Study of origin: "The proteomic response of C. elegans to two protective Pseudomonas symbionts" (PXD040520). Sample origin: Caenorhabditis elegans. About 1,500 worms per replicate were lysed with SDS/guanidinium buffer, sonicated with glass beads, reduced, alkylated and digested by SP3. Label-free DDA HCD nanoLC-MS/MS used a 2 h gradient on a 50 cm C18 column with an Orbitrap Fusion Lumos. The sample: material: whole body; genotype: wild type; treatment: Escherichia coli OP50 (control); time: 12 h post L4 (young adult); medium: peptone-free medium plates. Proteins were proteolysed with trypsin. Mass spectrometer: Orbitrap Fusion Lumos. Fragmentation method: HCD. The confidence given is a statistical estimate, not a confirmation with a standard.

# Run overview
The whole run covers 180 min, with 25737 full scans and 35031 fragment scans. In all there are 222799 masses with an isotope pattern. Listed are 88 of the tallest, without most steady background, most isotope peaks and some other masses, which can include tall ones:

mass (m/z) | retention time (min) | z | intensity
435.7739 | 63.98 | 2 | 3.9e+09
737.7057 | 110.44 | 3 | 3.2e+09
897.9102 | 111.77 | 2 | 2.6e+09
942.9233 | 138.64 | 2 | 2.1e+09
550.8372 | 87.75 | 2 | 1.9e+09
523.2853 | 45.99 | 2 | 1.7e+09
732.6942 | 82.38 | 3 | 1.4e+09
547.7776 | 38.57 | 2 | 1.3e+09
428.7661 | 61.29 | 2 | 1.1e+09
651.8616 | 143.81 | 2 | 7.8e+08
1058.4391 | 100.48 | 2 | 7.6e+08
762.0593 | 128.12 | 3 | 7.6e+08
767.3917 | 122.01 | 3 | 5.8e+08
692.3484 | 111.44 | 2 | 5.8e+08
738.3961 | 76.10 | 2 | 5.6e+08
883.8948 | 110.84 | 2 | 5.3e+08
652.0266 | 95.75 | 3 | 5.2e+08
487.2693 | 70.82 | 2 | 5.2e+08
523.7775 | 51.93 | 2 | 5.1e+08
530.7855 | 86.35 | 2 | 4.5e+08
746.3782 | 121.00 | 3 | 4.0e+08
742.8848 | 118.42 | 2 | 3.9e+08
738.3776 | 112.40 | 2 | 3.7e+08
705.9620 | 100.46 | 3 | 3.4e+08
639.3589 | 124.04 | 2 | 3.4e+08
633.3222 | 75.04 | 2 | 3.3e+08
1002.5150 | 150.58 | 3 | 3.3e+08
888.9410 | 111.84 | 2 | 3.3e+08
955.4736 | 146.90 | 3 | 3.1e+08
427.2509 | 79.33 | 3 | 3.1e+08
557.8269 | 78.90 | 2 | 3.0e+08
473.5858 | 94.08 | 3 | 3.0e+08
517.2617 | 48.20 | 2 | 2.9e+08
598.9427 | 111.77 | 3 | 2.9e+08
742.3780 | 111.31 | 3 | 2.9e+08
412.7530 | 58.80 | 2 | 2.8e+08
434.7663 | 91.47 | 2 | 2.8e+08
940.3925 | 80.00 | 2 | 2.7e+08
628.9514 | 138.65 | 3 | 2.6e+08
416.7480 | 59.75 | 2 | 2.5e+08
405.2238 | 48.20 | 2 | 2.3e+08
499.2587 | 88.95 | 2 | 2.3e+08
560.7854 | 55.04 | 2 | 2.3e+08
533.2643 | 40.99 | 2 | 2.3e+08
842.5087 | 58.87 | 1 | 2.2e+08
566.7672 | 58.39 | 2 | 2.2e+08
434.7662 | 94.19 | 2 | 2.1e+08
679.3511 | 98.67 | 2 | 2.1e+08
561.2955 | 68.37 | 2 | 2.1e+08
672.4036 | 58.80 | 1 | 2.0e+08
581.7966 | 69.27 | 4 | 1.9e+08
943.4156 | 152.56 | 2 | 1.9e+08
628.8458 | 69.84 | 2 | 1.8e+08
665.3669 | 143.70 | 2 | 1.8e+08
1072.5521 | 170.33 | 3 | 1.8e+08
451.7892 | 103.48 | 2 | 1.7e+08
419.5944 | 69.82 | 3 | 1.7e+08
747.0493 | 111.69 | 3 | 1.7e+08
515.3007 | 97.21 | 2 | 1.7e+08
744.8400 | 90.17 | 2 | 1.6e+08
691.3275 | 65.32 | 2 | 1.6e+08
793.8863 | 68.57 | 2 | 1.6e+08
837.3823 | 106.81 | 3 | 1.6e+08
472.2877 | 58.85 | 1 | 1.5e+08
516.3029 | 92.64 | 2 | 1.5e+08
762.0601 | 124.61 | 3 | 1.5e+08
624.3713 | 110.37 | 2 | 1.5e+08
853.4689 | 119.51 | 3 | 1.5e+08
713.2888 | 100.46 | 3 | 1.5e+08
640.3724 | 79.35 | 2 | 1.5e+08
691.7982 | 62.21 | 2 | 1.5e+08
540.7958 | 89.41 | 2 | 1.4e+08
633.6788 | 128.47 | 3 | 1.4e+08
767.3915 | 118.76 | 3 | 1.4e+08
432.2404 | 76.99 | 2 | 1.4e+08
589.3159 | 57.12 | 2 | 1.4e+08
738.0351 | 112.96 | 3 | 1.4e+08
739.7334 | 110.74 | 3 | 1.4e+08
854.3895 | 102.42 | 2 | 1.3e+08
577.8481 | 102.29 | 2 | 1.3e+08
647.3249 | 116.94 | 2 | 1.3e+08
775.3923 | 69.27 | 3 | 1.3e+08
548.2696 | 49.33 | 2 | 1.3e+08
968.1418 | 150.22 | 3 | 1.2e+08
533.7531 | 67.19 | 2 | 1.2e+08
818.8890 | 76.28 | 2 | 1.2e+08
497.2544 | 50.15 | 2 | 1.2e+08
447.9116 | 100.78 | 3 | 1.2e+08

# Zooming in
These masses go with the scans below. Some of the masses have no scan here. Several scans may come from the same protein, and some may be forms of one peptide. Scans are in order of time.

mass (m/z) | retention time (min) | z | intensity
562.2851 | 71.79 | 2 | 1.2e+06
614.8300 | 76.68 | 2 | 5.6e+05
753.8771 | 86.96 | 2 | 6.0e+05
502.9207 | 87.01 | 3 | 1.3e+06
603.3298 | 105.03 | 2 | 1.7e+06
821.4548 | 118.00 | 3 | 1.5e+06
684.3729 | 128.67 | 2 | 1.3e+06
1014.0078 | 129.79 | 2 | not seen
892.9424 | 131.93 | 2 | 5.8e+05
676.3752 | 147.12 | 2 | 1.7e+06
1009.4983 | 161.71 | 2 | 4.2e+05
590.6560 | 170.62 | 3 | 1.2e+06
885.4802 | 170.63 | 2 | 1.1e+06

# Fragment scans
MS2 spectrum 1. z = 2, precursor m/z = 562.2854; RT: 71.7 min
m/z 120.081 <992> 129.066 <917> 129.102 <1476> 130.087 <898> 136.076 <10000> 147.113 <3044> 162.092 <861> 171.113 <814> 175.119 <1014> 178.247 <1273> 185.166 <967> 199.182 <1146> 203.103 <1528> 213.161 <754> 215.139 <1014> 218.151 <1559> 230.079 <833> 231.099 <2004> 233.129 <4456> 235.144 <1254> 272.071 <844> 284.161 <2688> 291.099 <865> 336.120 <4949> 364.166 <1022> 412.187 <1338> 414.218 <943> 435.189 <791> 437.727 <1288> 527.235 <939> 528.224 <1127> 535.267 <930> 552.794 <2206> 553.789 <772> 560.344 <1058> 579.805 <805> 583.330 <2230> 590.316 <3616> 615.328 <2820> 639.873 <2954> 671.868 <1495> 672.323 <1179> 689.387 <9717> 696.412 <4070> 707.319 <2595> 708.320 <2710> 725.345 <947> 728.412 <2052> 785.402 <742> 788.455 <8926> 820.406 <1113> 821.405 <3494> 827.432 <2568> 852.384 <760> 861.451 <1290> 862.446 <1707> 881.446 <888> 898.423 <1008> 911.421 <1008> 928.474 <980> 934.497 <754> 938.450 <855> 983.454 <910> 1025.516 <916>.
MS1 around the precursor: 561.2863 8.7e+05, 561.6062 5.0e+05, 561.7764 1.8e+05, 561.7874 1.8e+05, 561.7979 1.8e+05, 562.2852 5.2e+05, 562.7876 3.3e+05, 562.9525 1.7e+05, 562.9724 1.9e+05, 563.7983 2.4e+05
Peak assignments: 147.113 y_1 +K, 590.316 y_5, 689.387 y_6 +V, 788.455 y_7 +V, 336.120 b_3 +DGY, 435.189 b_4 +V, 129.102 y_1-H2O, 130.087 y_1-NH3, 934.497 y_8-NH3, 136.076 Imm-Y
Candidates, best first:
  DGYVVNDTIK 0.90
Protein: Ubiquitin carboxyl-terminal hydrolase 7 (math-33, Q7JKC3)

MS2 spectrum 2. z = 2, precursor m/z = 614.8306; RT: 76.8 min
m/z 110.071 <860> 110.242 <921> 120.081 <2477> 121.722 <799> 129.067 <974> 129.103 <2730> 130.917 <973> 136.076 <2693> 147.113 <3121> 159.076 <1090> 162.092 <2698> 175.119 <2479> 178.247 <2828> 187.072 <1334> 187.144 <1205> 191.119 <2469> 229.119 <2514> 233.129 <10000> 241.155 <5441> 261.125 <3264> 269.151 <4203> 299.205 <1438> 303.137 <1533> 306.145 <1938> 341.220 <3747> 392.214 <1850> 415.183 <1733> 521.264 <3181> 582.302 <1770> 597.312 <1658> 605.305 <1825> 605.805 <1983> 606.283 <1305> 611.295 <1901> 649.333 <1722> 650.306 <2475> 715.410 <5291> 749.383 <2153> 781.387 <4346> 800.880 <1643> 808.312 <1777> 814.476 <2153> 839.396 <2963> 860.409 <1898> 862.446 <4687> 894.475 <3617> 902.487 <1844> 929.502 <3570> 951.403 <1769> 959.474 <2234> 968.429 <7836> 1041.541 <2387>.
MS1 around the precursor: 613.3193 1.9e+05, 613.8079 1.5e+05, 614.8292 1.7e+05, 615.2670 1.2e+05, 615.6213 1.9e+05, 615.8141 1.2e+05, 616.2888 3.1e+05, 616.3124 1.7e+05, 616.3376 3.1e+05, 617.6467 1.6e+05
Peak assignments: 147.113 y_1 +K, 715.410 y_6, 814.476 y_7 +V, 929.502 y_8 +D, 187.072 b_2 +AD, 415.183 b_4 +LD, 129.103 y_1-H2O, 159.076 a_2
Candidates, best first:
  ADLDVVNQNIK 0.90
Protein: TOM1-like protein 2 (tmyb-1, Q95QX5)

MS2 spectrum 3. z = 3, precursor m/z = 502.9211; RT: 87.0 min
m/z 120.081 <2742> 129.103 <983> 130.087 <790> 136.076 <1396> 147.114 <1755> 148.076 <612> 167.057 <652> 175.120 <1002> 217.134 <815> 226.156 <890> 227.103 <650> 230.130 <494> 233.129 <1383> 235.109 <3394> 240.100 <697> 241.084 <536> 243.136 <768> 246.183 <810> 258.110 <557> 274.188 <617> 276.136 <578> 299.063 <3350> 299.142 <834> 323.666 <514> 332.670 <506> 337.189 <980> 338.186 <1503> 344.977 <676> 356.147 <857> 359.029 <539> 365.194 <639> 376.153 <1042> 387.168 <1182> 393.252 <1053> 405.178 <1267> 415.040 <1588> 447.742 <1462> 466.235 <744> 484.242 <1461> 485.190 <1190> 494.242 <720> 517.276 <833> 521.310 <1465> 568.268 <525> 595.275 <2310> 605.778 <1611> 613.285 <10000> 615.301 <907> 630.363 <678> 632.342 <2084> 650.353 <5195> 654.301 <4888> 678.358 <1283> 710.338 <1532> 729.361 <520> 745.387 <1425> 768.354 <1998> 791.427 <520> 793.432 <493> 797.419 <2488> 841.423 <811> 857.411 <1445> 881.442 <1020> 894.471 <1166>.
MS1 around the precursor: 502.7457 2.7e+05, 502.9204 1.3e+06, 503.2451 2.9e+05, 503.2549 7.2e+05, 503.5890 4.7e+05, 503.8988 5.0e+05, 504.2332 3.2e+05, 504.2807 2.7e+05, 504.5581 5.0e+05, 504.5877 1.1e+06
Peak assignments: 147.114 y_1 +K, 246.183 y_2 +V, 393.252 y_3 +F, 521.310 y_4 +Q, 650.353 y_5 +E, 797.419 y_6 +F, 894.471 y_7 +P, 447.742 y_7++, 226.156 b_2 +KP, 484.242 b_4 +EE, 613.285 b_5 +E, 710.338 b_6 +P, 857.411 b_7 +F, 129.103 y_1-H2O, 130.087 y_1-NH3, 632.342 y_5-H2O, 568.268 y_9-NH3++, 337.189 b_3-H2O, 466.235 b_4-H2O, 595.275 b_5-H2O, 227.103 int(PE), 240.100 int(EQ-H2O), 258.110 int(EQ), 276.136 int(QF), 356.147 int(PEE), 387.168 int(FEQ-H2O), 405.178 int(FEQ), 485.190 int(PEEE), 120.081 Imm-F
Candidates, best first:
  KPEEEPFEQFVK 0.99
Protein: Ubiquitin carboxyl-terminal hydrolase 7 (math-33, Q7JKC3)

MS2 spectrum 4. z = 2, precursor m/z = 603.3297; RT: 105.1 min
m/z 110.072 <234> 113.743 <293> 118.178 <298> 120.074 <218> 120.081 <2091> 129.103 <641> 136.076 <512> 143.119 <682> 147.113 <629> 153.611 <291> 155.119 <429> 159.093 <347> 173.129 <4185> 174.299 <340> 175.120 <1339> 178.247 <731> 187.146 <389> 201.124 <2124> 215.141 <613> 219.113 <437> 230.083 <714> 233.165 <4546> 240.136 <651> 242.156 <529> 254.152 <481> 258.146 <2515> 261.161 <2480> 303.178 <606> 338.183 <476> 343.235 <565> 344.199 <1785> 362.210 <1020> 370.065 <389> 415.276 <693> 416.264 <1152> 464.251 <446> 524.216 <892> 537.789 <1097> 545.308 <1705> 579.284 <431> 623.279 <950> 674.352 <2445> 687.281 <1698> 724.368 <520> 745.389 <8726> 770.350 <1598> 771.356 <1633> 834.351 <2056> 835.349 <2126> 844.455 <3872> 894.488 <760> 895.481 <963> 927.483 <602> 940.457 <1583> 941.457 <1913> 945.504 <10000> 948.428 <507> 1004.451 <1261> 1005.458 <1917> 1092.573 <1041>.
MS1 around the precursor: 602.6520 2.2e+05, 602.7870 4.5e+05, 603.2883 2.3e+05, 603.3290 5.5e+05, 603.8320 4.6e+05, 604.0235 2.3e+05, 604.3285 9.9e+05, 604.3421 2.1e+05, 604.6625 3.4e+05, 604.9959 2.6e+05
Peak assignments: 175.120 y_1 +R, 303.178 y_3 +GA, 416.264 y_4 +I, 545.308 y_5 +E, 674.352 y_6 +E, 745.389 y_7 +A, 844.455 y_8 +V, 945.504 y_9 +T, 1092.573 y_10 +F, 261.161 b_2 +LF, 362.210 b_3 +T, 464.251 y_9-H2O++, 537.789 y_10-H2O++, 344.199 b_3-H2O, 233.165 a_2, 173.129 int(TV-CO), 201.124 int(TV), 120.081 Imm-F
Candidates, best first:
  LFTVAEEIGAR 0.99
Protein: Ubiquitin carboxyl-terminal hydrolase 7 (math-33, Q7JKC3)

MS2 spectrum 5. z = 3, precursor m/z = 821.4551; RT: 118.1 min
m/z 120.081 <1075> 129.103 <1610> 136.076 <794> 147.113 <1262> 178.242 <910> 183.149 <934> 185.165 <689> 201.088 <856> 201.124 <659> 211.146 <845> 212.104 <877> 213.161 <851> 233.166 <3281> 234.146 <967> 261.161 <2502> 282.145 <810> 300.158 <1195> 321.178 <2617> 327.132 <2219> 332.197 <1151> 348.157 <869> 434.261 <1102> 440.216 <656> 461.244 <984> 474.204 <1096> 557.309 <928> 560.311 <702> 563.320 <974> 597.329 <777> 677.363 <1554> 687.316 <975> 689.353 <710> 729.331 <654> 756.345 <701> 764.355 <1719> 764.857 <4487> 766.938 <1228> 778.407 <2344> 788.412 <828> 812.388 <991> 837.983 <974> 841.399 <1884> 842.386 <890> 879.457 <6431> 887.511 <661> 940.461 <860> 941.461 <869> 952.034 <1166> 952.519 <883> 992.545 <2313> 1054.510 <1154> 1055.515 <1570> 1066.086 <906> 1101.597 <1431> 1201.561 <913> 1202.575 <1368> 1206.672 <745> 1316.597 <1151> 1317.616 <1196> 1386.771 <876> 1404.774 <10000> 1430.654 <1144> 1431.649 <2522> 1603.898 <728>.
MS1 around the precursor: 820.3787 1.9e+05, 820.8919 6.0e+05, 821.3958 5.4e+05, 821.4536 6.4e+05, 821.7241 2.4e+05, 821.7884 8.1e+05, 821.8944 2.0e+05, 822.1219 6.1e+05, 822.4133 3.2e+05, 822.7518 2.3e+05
Peak assignments: 563.320 y_5, 677.363 y_6 +N, 778.407 y_7 +T, 879.457 y_8 +T, 992.545 y_9 +I, 1206.672 y_11 +TL, 1404.774 y_13 +PT, 766.938 y_14++ +K, 1603.898 y_15 +A, 837.983 y_16++ +A, 887.511 y_17++ +V, 952.034 y_18++ +E, 1066.086 y_20++ +EV, 1101.597 y_21++ +A, 261.161 b_2 +LF, 332.197 b_3 +A, 461.244 b_4 +E, 560.311 b_5 +V, 689.353 b_6 +E, 788.412 b_7 +V, 1386.771 y_13-H2O, 233.166 a_2, 201.088 int(AE), 201.124 int(SL), 282.145 int(AEV-H2O), 300.158 int(AEV), 348.157 int(FAE), 120.081 Imm-F
Candidates, best first:
  LFAEVEVAAKPTTLITTNTSSLR 0.99
Protein: Probable 3-hydroxyacyl-CoA dehydrogenase B0272.3 (B0272.3, P41938)
Probable co-eluting peptide: LPNDFNVDEYISSK (2+), giving 147.113 y_1, 211.146 b_2, 234.146 y_2, 321.178 y_3, 434.261 y_4, 440.216 b_4, 597.329 y_5, 841.399 y_7, 940.461 y_8, 1054.510 y_9, 1316.597 y_11, 1430.654 y_12

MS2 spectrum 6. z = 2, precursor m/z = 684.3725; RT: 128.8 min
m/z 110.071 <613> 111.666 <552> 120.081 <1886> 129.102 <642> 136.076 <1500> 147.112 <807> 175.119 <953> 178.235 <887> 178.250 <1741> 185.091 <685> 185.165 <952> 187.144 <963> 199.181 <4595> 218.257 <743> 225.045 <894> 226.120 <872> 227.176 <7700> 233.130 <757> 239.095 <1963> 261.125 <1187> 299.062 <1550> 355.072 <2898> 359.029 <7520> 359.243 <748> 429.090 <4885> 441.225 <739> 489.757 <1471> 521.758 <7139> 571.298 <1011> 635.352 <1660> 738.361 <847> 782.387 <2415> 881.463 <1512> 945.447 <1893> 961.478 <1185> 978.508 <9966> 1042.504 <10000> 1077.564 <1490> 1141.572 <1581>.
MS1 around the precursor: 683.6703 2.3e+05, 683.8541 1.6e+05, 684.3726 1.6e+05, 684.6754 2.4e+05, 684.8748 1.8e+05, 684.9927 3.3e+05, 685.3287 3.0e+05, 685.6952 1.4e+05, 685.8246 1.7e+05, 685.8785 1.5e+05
Peak assignments: 175.119 y_1 +R, 359.243 y_3 +AL, 635.352 y_5 +FE, 782.387 y_6 +M(+15.99), 945.447 y_7 +Y, 1042.504 y_8 +P, 521.758 y_8++, 1141.572 y_9 +V, 227.176 b_2 +LL, 978.508 y_8-CH4SO, 489.757 y_8-CH4SO++, 199.181 a_2, 233.130 int(PY-CO), 261.125 int(PY), 120.081 Imm-F, 136.076 Imm-Y
Candidates, best first:
  LLVPYM(+15.99)FEALR 0.99
Protein: Probable 3-hydroxyacyl-CoA dehydrogenase B0272.3 (B0272.3, P41938)

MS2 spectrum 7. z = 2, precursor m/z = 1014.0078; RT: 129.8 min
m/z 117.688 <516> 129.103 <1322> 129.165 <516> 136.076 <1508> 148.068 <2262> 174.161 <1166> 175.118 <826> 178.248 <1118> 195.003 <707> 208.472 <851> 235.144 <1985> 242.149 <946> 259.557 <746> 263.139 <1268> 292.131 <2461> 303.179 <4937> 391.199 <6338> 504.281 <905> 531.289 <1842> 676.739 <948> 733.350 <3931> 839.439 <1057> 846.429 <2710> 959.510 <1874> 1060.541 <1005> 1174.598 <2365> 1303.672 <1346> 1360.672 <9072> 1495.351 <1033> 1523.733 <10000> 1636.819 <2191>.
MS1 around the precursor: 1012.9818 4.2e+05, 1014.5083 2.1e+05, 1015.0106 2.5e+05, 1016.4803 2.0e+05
Peak assignments: 175.118 y_1 +R, 303.179 y_2 +Q, 531.289 y_4 +LD, 733.350 y_6 +SD, 846.429 y_7 +I, 959.510 y_8 +L, 1174.598 y_10 +NT, 1303.672 y_11 +E, 1360.672 y_12 +G, 1523.733 y_13 +Y, 1636.819 y_14 +I, 263.139 b_2 +VY, 391.199 b_3 +Q, 504.281 b_4 +I, 235.144 a_2, 242.149 int(QI), 292.131 int(YQ), 136.076 Imm-Y
Candidates, best first:
  VYQIYGENTLISDLDQR 0.99
Protein: Ubiquitin carboxyl-terminal hydrolase 7 (math-33, Q7JKC3)

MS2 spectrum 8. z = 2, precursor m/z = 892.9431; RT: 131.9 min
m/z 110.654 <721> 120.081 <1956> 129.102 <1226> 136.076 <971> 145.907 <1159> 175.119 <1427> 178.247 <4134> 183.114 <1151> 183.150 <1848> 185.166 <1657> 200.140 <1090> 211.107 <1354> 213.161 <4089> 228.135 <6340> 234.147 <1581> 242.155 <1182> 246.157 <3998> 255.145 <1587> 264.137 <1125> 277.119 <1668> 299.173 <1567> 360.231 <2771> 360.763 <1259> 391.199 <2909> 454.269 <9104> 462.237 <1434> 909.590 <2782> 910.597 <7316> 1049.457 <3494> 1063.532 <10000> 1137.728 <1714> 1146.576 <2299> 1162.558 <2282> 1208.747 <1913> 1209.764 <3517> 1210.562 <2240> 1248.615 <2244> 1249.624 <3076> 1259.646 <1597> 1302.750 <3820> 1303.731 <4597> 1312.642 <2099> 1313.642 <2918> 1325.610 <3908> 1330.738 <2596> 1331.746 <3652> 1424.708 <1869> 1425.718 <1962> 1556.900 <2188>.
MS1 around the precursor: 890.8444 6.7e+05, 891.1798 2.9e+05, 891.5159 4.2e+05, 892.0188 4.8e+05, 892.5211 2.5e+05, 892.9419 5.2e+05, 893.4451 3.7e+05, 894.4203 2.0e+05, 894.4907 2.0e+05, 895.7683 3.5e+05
Peak assignments: 234.147 y_2 +SK, 1063.532 y_9, 1210.562 y_10 +M(+15.99), 228.135 b_2 +VQ, 391.199 b_3 +Y, 462.237 b_4 +A, 129.102 y_1-H2O, 1146.576 y_10-CH4SO, 211.107 b_2-NH3, 200.140 a_2, 120.081 Imm-F, 136.076 Imm-Y
Candidates, best first:
  VQYAIM(+15.99)PFDIDEISK 0.90
Protein: Ubiquitin carboxyl-terminal hydrolase 7 (math-33, Q7JKC3)

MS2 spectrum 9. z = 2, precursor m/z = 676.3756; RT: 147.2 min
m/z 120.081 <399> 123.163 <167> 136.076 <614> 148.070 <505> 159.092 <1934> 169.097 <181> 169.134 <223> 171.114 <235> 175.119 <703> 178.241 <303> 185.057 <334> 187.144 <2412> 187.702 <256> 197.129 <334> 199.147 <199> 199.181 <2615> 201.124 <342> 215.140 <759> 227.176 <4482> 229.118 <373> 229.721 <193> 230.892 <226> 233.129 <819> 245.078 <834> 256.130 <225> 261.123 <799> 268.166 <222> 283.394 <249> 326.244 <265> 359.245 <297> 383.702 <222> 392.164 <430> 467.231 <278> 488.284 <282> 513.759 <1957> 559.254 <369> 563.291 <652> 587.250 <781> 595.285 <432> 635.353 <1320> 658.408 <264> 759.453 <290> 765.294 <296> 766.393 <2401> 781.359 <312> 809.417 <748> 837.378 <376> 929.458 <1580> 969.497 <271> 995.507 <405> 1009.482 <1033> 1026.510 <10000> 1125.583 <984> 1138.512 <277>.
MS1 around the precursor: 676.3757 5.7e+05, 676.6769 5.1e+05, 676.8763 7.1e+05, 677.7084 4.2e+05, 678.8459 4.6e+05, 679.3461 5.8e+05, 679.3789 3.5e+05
Against scan 6, this peptide measures about 15.99 Da lighter. The peaks in common include scan 6's b_2, y_1, y_3 and y_5. Moved by the same mass, divided by the ion's charge: that scan's y_6 to 766.393, y_7 to 929.458, y_8 to 1026.510, y_8++ to 513.759, y_9 to 1125.583.
Peak assignments: 175.119 y_1 +R, 359.245 y_3 +AL, 488.284 y_4 +E, 635.353 y_5 +F, 766.393 y_6 +M, 383.702 y_6++, 929.458 y_7 +Y, 1026.510 y_8 +P, 513.759 y_8++, 1125.583 y_9 +V, 563.291 y_9++, 227.176 b_2 +LL, 326.244 b_3 +V, 1009.482 y_8-NH3, 199.181 a_2, 169.134 int(VP-CO), 197.129 int(VP), 233.129 int(PY-CO), 261.123 int(PY), 392.164 int(PYM), 120.081 Imm-F, 136.076 Imm-Y
Candidates, best first:
  LLVPYMFEALR 0.99
Protein: Probable 3-hydroxyacyl-CoA dehydrogenase B0272.3 (B0272.3, P41938)

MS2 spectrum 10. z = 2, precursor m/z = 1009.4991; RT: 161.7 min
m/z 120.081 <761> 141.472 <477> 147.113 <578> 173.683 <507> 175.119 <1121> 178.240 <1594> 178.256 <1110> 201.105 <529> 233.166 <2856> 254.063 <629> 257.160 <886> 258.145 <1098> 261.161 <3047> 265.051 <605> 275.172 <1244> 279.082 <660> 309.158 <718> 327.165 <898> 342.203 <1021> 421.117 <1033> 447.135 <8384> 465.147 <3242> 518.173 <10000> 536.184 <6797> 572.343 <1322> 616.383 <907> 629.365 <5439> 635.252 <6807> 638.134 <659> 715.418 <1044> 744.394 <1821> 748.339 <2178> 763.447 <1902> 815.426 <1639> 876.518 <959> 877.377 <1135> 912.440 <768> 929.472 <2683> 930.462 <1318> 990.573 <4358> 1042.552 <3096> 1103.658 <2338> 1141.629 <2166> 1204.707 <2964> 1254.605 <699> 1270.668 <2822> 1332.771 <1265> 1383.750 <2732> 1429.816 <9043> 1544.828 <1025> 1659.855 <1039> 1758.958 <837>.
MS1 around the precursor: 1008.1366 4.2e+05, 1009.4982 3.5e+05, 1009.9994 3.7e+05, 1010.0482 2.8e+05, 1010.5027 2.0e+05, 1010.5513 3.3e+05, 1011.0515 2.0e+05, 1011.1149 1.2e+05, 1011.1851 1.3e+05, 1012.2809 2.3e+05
Peak assignments: 147.113 y_1 +K, 275.172 y_2 +Q, 572.343 y_5 +PSI, 629.365 y_6 +G, 744.394 y_7 +D, 815.426 y_8 +A, 929.472 y_9 +N, 1042.552 y_10 +L, 1141.629 y_11 +V, 1270.668 y_12 +E, 1383.750 y_13 +L, 465.147 b_4, 536.184 b_5 +A, 635.252 b_6 +V, 748.339 b_7 +L, 877.377 b_8 +E, 257.160 y_2-H2O, 258.145 y_2-NH3, 912.440 y_9-NH3, 447.135 b_4-H2O, 518.173 b_5-H2O, 279.082 a_2, 342.203 int(VLE)
Candidates, best first:
  C(+39.99)YGTAVLEVLNADGPSIQK 0.70
Protein: Ubiquitin carboxyl-terminal hydrolase 7 (math-33, Q7JKC3), if the peptide is right

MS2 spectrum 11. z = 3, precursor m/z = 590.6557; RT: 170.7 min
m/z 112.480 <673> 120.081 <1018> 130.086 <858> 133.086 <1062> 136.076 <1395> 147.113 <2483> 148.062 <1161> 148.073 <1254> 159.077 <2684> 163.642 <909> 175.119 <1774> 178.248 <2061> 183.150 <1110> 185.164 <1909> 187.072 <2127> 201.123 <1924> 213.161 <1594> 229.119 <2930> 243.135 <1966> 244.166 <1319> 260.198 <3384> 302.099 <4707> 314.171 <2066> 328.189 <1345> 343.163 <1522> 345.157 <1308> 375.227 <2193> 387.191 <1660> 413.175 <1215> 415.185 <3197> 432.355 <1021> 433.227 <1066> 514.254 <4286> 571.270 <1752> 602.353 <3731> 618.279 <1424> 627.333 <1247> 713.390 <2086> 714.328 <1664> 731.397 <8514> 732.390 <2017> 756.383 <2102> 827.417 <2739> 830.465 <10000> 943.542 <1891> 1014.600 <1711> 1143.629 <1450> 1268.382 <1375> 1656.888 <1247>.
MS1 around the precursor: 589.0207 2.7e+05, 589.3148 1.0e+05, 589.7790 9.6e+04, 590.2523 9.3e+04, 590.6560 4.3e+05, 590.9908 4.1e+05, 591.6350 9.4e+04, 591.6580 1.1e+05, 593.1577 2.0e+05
Peak assignments: 147.113 y_1 +K, 260.198 y_2 +I, 375.227 y_3 +D, 602.353 y_5 +NI, 731.397 y_6 +E, 830.465 y_7 +V, 943.542 y_8 +I, 1014.600 y_9 +A, 1143.629 y_10 +E, 187.072 b_2 +DA, 302.099 b_3 +D, 415.185 b_4 +L, 514.254 b_5 +V, 627.333 b_6 +I, 756.383 b_7 +E, 827.417 b_8 +A, 130.086 y_1-NH3, 713.390 y_6-H2O, 159.077 a_2, 387.191 a_4, 185.164 int(LV-CO), 201.123 int(DL-CO), 213.161 int(LV), 229.119 int(DL), 243.135 int(IE), 314.171 int(IEA), 328.189 int(DLV), 343.163 int(VEN)
Candidates, best first:
  DADLVIEAIVENIDIK 0.99
Protein: Probable 3-hydroxyacyl-CoA dehydrogenase B0272.3 (B0272.3, P41938)

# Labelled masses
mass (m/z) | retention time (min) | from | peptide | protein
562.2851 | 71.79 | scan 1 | DGYVVNDTIK | math-33
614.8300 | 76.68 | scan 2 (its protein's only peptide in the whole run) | ADLDVVNQNIK | tmyb-1 (rests on one peptide)
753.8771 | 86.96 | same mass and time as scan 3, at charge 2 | KPEEEPFEQFVK | math-33
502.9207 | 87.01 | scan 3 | KPEEEPFEQFVK | math-33
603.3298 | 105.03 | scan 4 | LFTVAEEIGAR | math-33
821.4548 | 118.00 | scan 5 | LFAEVEVAAKPTTLITTNTSSLR | B0272.3
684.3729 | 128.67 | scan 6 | LLVPYM(+15.99)FEALR | B0272.3
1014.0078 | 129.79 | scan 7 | VYQIYGENTLISDLDQR | math-33
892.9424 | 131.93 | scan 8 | VQYAIM(+15.99)PFDIDEISK | math-33
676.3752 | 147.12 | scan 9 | LLVPYMFEALR | B0272.3
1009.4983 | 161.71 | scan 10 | C(+39.99)YGTAVLEVLNADGPSIQK (uncertain) | math-33, if the peptide is right
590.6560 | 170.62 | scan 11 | DADLVIEAIVENIDIK | B0272.3
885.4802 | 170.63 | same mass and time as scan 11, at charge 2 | DADLVIEAIVENIDIK | B0272.3

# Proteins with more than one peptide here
- Scans 1, 3, 4, 7 and 8: 5 peptides of Ubiquitin carboxyl-terminal hydrolase 7 (math-33, Q7JKC3). These scans cover residues 158-167, 819-830, 838-848, 898-912 and 977-993 of its 1135 residues. Scan 10 may belong here too.
- Scans 5, 6, 9 and 11: 3 peptides of Probable 3-hydroxyacyl-CoA dehydrogenase B0272.3 (B0272.3, P41938). These scans cover residues 107-122, 125-147 and 217-227 of its 309 residues.